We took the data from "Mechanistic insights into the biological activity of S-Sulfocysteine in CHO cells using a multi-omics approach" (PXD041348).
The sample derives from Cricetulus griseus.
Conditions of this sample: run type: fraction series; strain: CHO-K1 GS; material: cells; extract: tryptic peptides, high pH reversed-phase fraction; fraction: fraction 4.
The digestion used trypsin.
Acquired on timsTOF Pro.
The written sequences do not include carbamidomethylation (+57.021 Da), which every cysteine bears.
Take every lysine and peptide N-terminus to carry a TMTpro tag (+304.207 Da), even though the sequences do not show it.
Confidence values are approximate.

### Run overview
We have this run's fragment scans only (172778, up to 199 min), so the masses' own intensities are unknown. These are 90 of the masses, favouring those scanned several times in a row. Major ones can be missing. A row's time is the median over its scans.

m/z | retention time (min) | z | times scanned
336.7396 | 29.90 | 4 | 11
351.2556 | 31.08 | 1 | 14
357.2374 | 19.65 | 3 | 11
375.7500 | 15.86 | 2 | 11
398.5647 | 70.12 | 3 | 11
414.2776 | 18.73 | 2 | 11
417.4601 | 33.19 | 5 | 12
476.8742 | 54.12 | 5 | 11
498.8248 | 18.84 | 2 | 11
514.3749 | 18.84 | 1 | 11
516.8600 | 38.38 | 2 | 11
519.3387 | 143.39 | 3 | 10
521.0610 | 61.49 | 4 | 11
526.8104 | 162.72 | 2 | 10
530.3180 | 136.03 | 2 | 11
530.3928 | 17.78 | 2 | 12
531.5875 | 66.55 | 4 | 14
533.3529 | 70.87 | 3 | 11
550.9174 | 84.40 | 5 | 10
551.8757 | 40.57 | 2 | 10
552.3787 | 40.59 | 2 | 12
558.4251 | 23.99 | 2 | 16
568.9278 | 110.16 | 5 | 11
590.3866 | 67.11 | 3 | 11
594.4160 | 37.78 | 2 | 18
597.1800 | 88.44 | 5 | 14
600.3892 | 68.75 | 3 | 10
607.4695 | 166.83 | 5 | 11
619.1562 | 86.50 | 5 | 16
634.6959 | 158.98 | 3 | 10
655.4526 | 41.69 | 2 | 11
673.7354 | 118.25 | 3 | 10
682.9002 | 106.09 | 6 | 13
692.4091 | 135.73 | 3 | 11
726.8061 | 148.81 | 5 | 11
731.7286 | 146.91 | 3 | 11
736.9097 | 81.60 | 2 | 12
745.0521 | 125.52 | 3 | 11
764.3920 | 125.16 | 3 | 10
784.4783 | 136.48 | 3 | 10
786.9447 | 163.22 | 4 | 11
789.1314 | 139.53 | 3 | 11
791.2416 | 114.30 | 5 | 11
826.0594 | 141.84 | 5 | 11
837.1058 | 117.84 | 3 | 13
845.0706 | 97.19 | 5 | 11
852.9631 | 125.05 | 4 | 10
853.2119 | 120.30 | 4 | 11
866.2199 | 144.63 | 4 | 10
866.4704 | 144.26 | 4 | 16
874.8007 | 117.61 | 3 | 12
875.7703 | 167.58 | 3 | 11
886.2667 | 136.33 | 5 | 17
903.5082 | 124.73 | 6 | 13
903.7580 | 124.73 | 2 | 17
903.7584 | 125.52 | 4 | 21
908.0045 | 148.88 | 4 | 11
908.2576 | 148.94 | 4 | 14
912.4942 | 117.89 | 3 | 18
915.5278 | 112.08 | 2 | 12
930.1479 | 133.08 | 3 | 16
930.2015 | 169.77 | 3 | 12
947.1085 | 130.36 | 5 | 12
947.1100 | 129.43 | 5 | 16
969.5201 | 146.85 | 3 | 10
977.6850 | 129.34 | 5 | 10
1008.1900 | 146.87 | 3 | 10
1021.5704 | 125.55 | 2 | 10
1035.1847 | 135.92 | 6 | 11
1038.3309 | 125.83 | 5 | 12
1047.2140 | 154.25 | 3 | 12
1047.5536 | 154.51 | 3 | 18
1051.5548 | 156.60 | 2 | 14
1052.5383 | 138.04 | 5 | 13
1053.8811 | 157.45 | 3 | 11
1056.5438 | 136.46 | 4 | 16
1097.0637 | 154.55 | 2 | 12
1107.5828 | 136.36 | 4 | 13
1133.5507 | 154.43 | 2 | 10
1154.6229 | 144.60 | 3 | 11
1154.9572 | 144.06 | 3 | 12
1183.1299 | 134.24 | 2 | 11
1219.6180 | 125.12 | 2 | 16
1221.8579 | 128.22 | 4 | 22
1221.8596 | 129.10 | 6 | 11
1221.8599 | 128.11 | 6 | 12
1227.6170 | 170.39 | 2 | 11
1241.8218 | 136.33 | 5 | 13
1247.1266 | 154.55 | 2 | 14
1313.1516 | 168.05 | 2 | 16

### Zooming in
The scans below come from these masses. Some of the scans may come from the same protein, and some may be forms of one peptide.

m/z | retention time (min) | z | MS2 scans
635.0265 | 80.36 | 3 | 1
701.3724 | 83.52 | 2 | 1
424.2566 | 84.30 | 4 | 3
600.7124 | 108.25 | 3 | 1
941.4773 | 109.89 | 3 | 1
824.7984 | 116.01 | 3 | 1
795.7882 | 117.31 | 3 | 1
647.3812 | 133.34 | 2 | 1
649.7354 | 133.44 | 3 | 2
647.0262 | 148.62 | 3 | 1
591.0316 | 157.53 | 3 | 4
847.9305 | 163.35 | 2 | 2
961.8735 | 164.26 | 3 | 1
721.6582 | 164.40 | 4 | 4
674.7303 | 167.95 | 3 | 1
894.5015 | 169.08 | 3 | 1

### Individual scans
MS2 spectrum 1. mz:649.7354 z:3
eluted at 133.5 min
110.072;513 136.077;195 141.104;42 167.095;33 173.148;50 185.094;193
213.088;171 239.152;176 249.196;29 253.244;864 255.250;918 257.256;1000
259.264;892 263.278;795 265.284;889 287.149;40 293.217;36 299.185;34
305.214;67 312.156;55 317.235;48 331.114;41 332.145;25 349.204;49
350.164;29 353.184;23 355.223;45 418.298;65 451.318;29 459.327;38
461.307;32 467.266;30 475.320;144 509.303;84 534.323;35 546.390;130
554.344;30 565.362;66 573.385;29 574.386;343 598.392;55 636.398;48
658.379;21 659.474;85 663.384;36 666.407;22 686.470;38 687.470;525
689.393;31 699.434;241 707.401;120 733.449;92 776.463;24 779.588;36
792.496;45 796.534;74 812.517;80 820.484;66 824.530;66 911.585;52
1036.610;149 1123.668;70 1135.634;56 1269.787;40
Annotated peaks:
598.392  y2 +KF
699.434  y3 +T
812.517  y4 +I
911.585  y5 +V
1123.668  y7 +PD
418.298  b1 +L
475.320  b2 +G
574.386  b3 +V
687.470  b4 +L
824.530  b5 +H
1036.610  b7 +PD
666.407  b10-H2O²⁺
546.390  a3
659.474  a4
796.534  a5
312.156  int PDV
110.072  imm H
305.214  tag ion
Proposed sequence: LGVLHPDVITKF - near certain, 99%

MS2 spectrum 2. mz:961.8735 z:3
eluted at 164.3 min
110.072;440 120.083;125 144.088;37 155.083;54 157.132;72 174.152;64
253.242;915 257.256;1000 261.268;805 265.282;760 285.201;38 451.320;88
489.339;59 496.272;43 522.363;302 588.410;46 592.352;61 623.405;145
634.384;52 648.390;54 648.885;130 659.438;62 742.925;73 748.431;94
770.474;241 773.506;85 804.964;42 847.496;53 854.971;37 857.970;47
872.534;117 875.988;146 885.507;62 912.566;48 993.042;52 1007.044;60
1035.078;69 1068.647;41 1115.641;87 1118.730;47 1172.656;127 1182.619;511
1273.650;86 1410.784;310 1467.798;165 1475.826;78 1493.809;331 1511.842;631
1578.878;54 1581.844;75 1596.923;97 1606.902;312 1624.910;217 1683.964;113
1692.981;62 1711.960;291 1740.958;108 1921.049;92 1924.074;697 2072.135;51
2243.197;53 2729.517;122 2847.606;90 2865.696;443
Annotated peaks:
451.320  y1 +K
522.363  y2 +A
623.405  y3 +T
770.474  y4 +F
1115.641  y7 +PFT
1172.656  y8 +G
489.339  b2 +AL
588.410  b3 +V
659.438  b4 +A
648.390  b10²⁺
1410.784  b11 +D
1511.842  b12 +T
1624.910  b13 +L
1711.960  b14 +S
1007.044  b17²⁺ +GPF
912.566  b7-H2O
1493.809  b12-H2O
1606.902  b13-H2O
875.988  b15-H2O²⁺
2243.197  b19-H2O
1596.923  a13
1683.964  a14
110.072  imm H
120.083  imm F
Proposed sequence: ALVAIGTHDLDTLSGPFTFTAK - near certain, 99%

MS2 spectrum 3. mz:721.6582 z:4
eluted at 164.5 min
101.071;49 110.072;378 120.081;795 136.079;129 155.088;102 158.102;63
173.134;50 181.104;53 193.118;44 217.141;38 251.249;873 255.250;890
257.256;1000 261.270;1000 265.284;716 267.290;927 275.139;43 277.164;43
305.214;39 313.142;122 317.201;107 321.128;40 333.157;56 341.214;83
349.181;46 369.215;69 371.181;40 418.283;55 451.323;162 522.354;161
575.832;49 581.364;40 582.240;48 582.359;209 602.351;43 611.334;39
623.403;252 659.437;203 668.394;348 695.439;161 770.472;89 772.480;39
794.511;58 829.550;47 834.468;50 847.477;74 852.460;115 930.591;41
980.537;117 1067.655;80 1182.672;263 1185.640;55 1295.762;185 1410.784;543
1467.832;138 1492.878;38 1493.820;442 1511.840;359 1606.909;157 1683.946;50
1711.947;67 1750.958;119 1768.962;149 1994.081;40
The same neutral mass as scan 2, at another charge and at about the same time. Shared peaks include that scan's b4, b11, b12, b14, y1, y2, y3 and y4.
Annotated peaks:
451.323  y1 +K
522.354  y2 +A
623.403  y3 +T
770.472  y4 +F
659.437  b4
829.550  b6 +IG
930.591  b7 +T
1067.655  b8 +H
1182.672  b9 +D
1295.762  b10 +L
1410.784  b11 +D
1511.840  b12 +T
1711.947  b14 +LS
1768.962  b15 +G
1683.946  y13-H2O
1493.820  b12-H2O
1606.909  b13-H2O
847.477  b14-H2O²⁺
1750.958  b15-H2O
110.072  imm H
120.081  imm F
305.214  tag ion
Proposed sequence: ALVAIGTHDLDTLSGPFTFTAK - near certain, 99%
Likely co-fragmented peptide: LYSPSQIGAFVLMK/3 at m/z 721.42, with b2 581.364, y2 582.359, b3 668.394, y3 695.439, y4 794.511, b6 980.537

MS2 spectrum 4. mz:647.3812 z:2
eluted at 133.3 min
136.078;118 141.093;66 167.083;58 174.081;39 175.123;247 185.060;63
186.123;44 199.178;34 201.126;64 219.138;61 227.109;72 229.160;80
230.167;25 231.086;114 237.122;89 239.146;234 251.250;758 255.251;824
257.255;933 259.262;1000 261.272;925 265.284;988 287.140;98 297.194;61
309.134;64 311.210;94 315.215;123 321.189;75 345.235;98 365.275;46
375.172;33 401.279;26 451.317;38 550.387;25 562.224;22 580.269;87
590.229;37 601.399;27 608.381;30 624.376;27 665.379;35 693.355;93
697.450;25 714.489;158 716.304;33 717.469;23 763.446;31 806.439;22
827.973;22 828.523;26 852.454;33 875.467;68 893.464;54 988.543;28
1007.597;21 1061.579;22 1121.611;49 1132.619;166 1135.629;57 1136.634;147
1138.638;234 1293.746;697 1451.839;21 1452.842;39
Annotated peaks:
601.399  y5
714.489  y6 +I
580.269  b2 +CD
693.355  b3 +I
806.439  b4 +L
893.464  b5 +S
697.450  y6-NH3
875.467  b5-H2O
988.543  b6-H2O
1293.746  precursor
Proposed sequence: CDILSILR - very likely, 90%

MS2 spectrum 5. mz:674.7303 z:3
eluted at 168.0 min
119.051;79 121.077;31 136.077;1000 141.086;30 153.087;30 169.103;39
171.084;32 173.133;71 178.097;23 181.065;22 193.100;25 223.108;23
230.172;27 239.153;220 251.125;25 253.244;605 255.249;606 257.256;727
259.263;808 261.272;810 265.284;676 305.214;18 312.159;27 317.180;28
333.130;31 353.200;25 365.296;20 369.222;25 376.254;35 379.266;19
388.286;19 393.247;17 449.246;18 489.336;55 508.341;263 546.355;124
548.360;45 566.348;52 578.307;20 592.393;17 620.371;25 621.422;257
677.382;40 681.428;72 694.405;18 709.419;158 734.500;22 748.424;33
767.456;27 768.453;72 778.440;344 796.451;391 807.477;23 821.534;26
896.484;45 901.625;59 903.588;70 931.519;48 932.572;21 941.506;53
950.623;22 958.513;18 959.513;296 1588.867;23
Annotated peaks:
508.341  y2 +GK
621.422  y3 +L
734.500  y4 +L
821.534  y5 +S
376.254  b1 +A
489.336  b2 +L
546.355  b3 +G
709.419  b4 +Y
796.451  b5 +S
959.513  b6 +Y
932.572  y6-H2O
778.440  b5-H2O
941.506  b6-H2O
681.428  a4
768.453  a5
931.519  a6
136.077  imm Y
305.214  tag ion
Proposed sequence: ALGYSYLESLLGK - near certain, 99%

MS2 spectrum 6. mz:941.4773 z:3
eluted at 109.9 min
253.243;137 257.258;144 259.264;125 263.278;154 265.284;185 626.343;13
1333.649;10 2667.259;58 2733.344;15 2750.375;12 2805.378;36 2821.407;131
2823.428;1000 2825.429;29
Annotated peaks: -
Proposed sequence: no peptide assigned

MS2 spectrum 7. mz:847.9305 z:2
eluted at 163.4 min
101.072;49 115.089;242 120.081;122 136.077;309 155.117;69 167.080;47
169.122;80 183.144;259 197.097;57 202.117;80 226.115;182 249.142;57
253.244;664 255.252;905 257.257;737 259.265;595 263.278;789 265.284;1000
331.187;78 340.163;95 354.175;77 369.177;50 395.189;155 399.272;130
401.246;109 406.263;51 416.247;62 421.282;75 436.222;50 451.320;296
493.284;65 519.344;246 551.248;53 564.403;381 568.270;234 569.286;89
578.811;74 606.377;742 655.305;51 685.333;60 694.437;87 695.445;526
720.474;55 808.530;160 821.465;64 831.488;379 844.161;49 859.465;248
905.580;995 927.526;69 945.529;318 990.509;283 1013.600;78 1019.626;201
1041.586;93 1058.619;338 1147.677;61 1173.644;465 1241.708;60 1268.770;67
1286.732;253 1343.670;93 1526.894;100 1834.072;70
Annotated peaks: -
Proposed sequence: no peptide assigned

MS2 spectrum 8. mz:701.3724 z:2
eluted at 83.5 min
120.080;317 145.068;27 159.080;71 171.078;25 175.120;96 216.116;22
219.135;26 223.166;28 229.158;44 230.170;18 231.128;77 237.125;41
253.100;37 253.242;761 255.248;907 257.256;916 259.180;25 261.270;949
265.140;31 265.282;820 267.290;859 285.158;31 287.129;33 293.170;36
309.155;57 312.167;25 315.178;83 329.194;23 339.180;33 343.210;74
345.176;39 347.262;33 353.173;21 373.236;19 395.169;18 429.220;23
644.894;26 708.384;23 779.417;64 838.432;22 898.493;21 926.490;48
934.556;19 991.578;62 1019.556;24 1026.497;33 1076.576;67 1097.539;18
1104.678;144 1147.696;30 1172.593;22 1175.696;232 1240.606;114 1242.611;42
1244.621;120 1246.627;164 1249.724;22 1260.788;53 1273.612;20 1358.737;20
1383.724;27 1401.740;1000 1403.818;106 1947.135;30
Annotated peaks:
175.120  y1 +R
329.194  y3 +PG
312.167  y5²⁺ +FF
838.432  y8 +GSA
1026.497  y10 +ST
708.384  b5
779.417  b6 +A
926.490  b7 +F
339.180  y6-NH3²⁺
898.493  a7
1401.740  precursor
120.080  imm F
Proposed sequence: ASTGSAFFPGR - very likely, 90%

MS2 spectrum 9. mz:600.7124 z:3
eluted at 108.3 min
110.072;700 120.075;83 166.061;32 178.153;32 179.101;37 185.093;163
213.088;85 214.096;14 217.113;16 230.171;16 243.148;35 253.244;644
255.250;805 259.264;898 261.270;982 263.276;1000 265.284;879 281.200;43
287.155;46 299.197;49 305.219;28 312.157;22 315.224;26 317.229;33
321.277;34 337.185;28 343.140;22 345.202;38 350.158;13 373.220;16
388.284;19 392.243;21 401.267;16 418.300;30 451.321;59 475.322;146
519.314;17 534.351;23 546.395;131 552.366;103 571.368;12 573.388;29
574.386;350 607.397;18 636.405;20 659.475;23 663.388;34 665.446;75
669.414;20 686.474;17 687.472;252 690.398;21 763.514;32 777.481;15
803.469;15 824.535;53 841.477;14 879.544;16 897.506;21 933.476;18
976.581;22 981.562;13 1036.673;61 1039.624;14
Relative to scan 1, the neutral mass is about 147.07 Da lighter. The peaks in common include that scan's b1, b2, b3, b4 and b5. Shifted by that mass: that scan's y2 to 451.321 (y1 here), y3 to 552.366 (y2 here), y4 to 665.446 (y3 here), y7 to 976.581 (y6 here).
Annotated peaks:
451.321  y1 +K
552.366  y2 +T
665.446  y3 +I
879.544  y5 +DV
976.581  y6 +P
418.300  b1 +L
475.322  b2 +G
574.386  b3 +V
687.472  b4 +L
824.535  b5 +H
534.351  y2-H2O
546.395  a3
659.475  a4
312.157  int PDV
110.072  imm H
Proposed sequence: LGVLHPDVITK - near certain, 99%

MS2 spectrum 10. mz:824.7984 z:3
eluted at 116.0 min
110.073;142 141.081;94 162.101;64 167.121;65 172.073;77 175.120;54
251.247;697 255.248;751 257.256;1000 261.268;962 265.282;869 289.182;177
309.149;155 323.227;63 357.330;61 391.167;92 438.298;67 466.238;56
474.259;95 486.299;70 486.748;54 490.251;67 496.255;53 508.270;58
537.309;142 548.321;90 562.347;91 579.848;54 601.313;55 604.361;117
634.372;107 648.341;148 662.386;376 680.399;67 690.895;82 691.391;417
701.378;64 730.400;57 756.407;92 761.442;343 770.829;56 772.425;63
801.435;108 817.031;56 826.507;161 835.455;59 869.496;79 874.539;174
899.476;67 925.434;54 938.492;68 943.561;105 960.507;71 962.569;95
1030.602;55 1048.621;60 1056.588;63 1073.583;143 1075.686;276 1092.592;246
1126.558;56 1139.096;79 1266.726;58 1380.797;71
Annotated peaks:
960.507  y6
1073.583  y7 +I
537.309  y7²⁺
1380.797  y10 +PPI
690.895  y10²⁺
756.407  y11²⁺ +M
662.386  b4
761.442  b5 +V
874.539  b6 +L
1092.592  b8 +SM
772.425  y4-NH3
1056.588  y7-NH3
1266.726  y9-NH3
943.561  b7-H2O
110.073  imm H
Proposed sequence: SNGVVLSMPPIINGNHSK - likely, 65% or anything else - long shot, 35%

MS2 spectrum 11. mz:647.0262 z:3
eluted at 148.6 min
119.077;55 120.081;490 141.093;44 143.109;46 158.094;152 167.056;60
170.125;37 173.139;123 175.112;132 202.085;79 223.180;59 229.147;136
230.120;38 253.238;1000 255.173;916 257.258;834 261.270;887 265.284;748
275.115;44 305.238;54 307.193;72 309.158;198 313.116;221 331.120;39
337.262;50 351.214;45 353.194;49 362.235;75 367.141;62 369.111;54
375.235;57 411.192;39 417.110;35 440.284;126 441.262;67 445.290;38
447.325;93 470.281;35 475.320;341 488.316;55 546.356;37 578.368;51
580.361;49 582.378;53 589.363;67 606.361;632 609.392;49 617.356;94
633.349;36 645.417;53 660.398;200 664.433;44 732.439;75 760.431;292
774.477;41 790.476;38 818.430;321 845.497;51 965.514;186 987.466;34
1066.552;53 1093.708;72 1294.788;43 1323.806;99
Annotated peaks:
375.235  y3 +ISR
488.316  y4 +L
617.356  y5 +E
818.430  y7 +SN
965.514  y8 +F
1066.552  y9 +T
362.235  b1 +G
475.320  b2 +L
606.361  b3 +M
760.431  b5 +PG
158.094  y1-NH3
447.325  a2
578.368  a3
732.439  a5
120.081  imm F
Proposed sequence: GLMPGLTFSNELISR - near certain, 99%

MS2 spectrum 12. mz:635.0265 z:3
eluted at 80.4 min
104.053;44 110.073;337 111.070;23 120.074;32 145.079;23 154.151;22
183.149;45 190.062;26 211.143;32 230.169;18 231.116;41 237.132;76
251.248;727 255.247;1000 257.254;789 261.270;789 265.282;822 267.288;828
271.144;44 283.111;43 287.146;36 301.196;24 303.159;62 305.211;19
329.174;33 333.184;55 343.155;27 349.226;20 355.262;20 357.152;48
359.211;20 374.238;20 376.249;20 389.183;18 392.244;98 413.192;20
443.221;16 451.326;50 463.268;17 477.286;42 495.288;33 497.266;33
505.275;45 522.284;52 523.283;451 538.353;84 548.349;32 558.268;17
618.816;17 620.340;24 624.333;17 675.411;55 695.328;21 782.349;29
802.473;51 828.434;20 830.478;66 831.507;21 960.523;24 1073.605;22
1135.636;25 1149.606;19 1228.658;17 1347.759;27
Annotated peaks:
451.326  y1 +K
538.353  y2 +S
675.411  y3 +H
960.523  y6 +NGN
1073.605  y7 +I
392.244  b1 +S
523.283  b2 +M
620.340  b3 +P
830.478  b5 +PI
1228.658  b9
505.275  b2-H2O
495.288  a2
104.053  imm M
110.073  imm H
Proposed sequence: SMPPIINGNHSK - near certain, 99%

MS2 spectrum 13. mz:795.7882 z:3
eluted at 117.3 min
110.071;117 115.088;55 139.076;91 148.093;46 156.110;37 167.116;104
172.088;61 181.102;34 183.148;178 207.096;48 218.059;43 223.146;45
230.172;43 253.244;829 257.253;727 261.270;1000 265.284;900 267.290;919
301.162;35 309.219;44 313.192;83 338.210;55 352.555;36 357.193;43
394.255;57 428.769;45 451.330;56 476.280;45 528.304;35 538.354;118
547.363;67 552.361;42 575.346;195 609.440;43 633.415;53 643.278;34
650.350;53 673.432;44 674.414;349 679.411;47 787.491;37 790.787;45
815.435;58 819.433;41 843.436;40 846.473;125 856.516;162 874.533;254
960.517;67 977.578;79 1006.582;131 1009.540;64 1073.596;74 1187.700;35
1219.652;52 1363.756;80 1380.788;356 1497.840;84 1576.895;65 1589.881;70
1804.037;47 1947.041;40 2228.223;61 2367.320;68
Relative to scan 12, this peptide measures about 482.29 Da heavier. Recurring here: that scan's y2, y6 and y7. Shifted by that mass: scan 12's b1 to 874.533 (b6 here).
Annotated peaks:
538.354  y2 +SK
338.210  y3²⁺ +H
846.473  y5 +GN
960.517  y6 +N
1073.596  y7 +I
1380.788  y10 +PPI
476.280  b2 +NG
575.346  b3 +V
674.414  b4 +V
787.491  b5 +L
874.533  b6 +S
528.304  y7-H2O²⁺
1363.756  y10-NH3
856.516  b6-H2O
547.363  a3
110.071  imm H
Proposed sequence: NGVVLSMPPIINGNHSK - near certain, 99%

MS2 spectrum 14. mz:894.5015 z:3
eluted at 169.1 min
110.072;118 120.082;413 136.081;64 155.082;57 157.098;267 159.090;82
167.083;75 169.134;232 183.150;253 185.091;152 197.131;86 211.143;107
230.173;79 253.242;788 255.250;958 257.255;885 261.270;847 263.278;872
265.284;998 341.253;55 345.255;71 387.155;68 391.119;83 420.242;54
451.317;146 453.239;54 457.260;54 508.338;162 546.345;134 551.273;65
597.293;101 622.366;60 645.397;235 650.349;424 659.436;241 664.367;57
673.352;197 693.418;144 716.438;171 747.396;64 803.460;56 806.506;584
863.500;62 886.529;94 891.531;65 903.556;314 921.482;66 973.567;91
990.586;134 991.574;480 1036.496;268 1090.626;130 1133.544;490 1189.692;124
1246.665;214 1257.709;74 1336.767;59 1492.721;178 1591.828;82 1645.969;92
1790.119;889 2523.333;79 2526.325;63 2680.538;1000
Annotated peaks:
451.317  y1 +K
508.338  y2 +G
645.397  y3 +H
716.438  y4 +A
863.500  y5 +F
991.574  y7 +GA
1090.626  y8 +V
1189.692  y9 +V
1336.767  y10 +F
1645.969  y13 +PIV
420.242  b1 +D
551.273  b2 +M
650.349  b3 +V
747.396  b4 +P
1036.496  b7 +SSD
1133.544  b8 +P
1591.828  b12
110.072  imm H
120.082  imm F
Proposed sequence: DMVPSSDPIVFVVGAFAHGK - very likely, 90%
Likely co-fragmented peptide: IQIFPVDSAIDAISPLNQK/3 at m/z 893.18, with b3 659.436, y3 693.418, b4 806.506, b5 903.556, y6 990.586

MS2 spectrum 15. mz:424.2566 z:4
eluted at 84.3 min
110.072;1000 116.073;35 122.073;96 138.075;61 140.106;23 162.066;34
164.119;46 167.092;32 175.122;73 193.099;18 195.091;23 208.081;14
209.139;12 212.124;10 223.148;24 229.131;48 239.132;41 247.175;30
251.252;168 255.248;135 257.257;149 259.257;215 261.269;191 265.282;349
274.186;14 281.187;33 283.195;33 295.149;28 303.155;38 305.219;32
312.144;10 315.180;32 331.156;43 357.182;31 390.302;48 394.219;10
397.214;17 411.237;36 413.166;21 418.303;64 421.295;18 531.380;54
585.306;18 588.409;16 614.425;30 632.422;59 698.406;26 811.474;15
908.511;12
Annotated peaks:
175.122  y1 +R
274.186  y2 +V
585.306  y5 +SSH
698.406  y6 +L
811.474  y7 +L
418.303  b1 +L
531.380  b2 +L
632.422  b3 +T
394.219  y3-NH3
908.511  y8-NH3
614.425  b3-H2O
390.302  a1
110.072  imm H
Proposed sequence: LLTHNLLSSHVR - near certain, 99%

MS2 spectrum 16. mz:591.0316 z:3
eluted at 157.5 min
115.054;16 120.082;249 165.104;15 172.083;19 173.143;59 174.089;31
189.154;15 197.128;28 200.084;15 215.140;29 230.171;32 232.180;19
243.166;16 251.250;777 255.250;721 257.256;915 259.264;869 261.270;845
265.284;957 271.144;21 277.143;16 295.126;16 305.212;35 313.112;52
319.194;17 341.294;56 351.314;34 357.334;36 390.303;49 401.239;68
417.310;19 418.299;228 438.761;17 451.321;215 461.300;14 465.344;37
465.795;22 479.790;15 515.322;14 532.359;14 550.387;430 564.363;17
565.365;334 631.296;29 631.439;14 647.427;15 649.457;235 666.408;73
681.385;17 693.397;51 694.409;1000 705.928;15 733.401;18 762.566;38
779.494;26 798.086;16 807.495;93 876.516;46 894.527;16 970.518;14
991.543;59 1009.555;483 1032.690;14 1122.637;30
Annotated peaks:
451.321  y1 +K
550.387  y2 +V
649.457  y3 +V
418.299  b1 +L
565.365  b2 +F
694.409  b3 +E
807.495  b4 +I
894.527  b5 +S
1009.555  b6 +D
1122.637  b7 +I
876.516  b5-H2O
991.543  b6-H2O
390.303  a1
779.494  a4
120.082  imm F
305.212  tag ion
Proposed sequence: LFEISDIVVK - near certain, 99%

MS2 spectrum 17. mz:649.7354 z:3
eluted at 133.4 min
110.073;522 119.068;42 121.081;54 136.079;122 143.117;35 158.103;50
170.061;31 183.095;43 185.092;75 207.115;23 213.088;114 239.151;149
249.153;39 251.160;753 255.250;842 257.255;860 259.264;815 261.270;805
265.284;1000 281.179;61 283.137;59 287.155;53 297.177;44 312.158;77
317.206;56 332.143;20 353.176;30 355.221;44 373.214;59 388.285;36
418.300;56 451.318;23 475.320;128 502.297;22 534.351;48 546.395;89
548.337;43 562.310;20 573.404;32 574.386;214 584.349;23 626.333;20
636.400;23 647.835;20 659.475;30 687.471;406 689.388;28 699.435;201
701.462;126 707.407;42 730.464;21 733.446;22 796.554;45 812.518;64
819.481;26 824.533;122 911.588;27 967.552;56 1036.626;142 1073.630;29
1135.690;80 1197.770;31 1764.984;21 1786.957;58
Same precursor as scan 1 and at about the same time. Shared peaks include that scan's b2, b3, b4, b5, b7, y3, y4 and y5.
Annotated peaks:
699.435  y3 +TKF
812.518  y4 +I
911.588  y5 +V
418.300  b1 +L
475.320  b2 +G
574.386  b3 +V
687.471  b4 +L
824.533  b5 +H
1036.626  b7 +PD
1135.690  b8 +V
546.395  a3
659.475  a4
312.158  int PDV
110.073  imm H
Proposed sequence: LGVLHPDVITKF - near certain, 99%

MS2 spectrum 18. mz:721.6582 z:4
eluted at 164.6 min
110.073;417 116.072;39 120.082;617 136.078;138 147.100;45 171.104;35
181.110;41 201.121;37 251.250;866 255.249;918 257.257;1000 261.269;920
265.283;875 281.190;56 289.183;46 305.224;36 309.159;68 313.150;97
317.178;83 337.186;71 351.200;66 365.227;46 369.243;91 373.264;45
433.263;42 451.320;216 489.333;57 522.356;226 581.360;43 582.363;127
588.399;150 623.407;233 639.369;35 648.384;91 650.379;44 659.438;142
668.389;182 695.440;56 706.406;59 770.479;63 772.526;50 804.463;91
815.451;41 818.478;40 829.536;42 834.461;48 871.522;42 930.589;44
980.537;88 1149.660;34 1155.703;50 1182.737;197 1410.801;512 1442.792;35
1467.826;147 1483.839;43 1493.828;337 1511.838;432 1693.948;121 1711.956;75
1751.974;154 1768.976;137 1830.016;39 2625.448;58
Same precursor as scan 3 and at about the same time. Shared peaks include scan 3's b11, b12, b14, b15, y1, y2, y3 and y4.
Annotated peaks:
451.320  y1 +K
522.356  y2 +A
623.407  y3 +T
770.479  y4 +F
871.522  y5 +T
489.333  b2 +AL
588.399  b3 +V
659.438  b4 +A
772.526  b5 +I
829.536  b6 +G
930.589  b7 +T
648.384  b10²⁺ +HDL
1410.801  b11 +D
1511.838  b12 +T
1711.956  b14 +LS
1768.976  b15 +G
639.369  b10-H2O²⁺
1493.828  b12-H2O
1693.948  b14-H2O
1483.839  a12
110.073  imm H
120.082  imm F
Proposed sequence: ALVAIGTHDLDTLSGPFTFTAK - near certain, 99%

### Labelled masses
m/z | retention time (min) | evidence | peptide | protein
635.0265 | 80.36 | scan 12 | SMPPIINGNHSK | Farsb
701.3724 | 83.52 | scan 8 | ASTGSAFFPGR | Farsb
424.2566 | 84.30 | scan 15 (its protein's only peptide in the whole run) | LLTHNLLSSHVR | Trmt112 (rests on one peptide)
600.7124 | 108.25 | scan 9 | LGVLHPDVITK | Farsb
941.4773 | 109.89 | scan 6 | unlabelled | -
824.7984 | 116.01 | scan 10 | SNGVVLSMPPIINGNHSK (uncertain) | Farsb, if the peptide is right
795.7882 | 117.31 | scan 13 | NGVVLSMPPIINGNHSK | Farsb
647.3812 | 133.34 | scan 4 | CDILSILR | Otub2
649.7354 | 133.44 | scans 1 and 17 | LGVLHPDVITKF | Farsb
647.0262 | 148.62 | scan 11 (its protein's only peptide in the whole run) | GLMPGLTFSNELISR | Rrm2 (rests on one peptide)
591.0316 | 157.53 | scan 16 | LFEISDIVVK | Farsb
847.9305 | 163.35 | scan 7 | unlabelled | -
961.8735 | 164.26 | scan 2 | ALVAIGTHDLDTLSGPFTFTAK | Farsb
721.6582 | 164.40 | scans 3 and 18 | ALVAIGTHDLDTLSGPFTFTAK | Farsb
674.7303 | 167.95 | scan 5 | ALGYSYLESLLGK | Otub2
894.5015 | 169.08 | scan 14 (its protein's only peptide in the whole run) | DMVPSSDPIVFVVGAFAHGK | Emg1 (rests on one peptide)

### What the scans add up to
- Scans 1, 2, 3, 8, 9, 12, 13, 16, 17 and 18: 7 peptides of Phenylalanine--tRNA ligase beta subunit (Farsb, G3IBQ9). These scans cover residues 155-176, 227-243, 474-483, 537-547 and 561-572 of its 589 residues. Scan 10 may belong here too.
- Scans 4 and 5: 2 peptides of ubiquitinyl hydrolase 1 (Otub2, A0A8C2LZS5). These scans cover residues 105-112 and 147-159 of its 326 residues.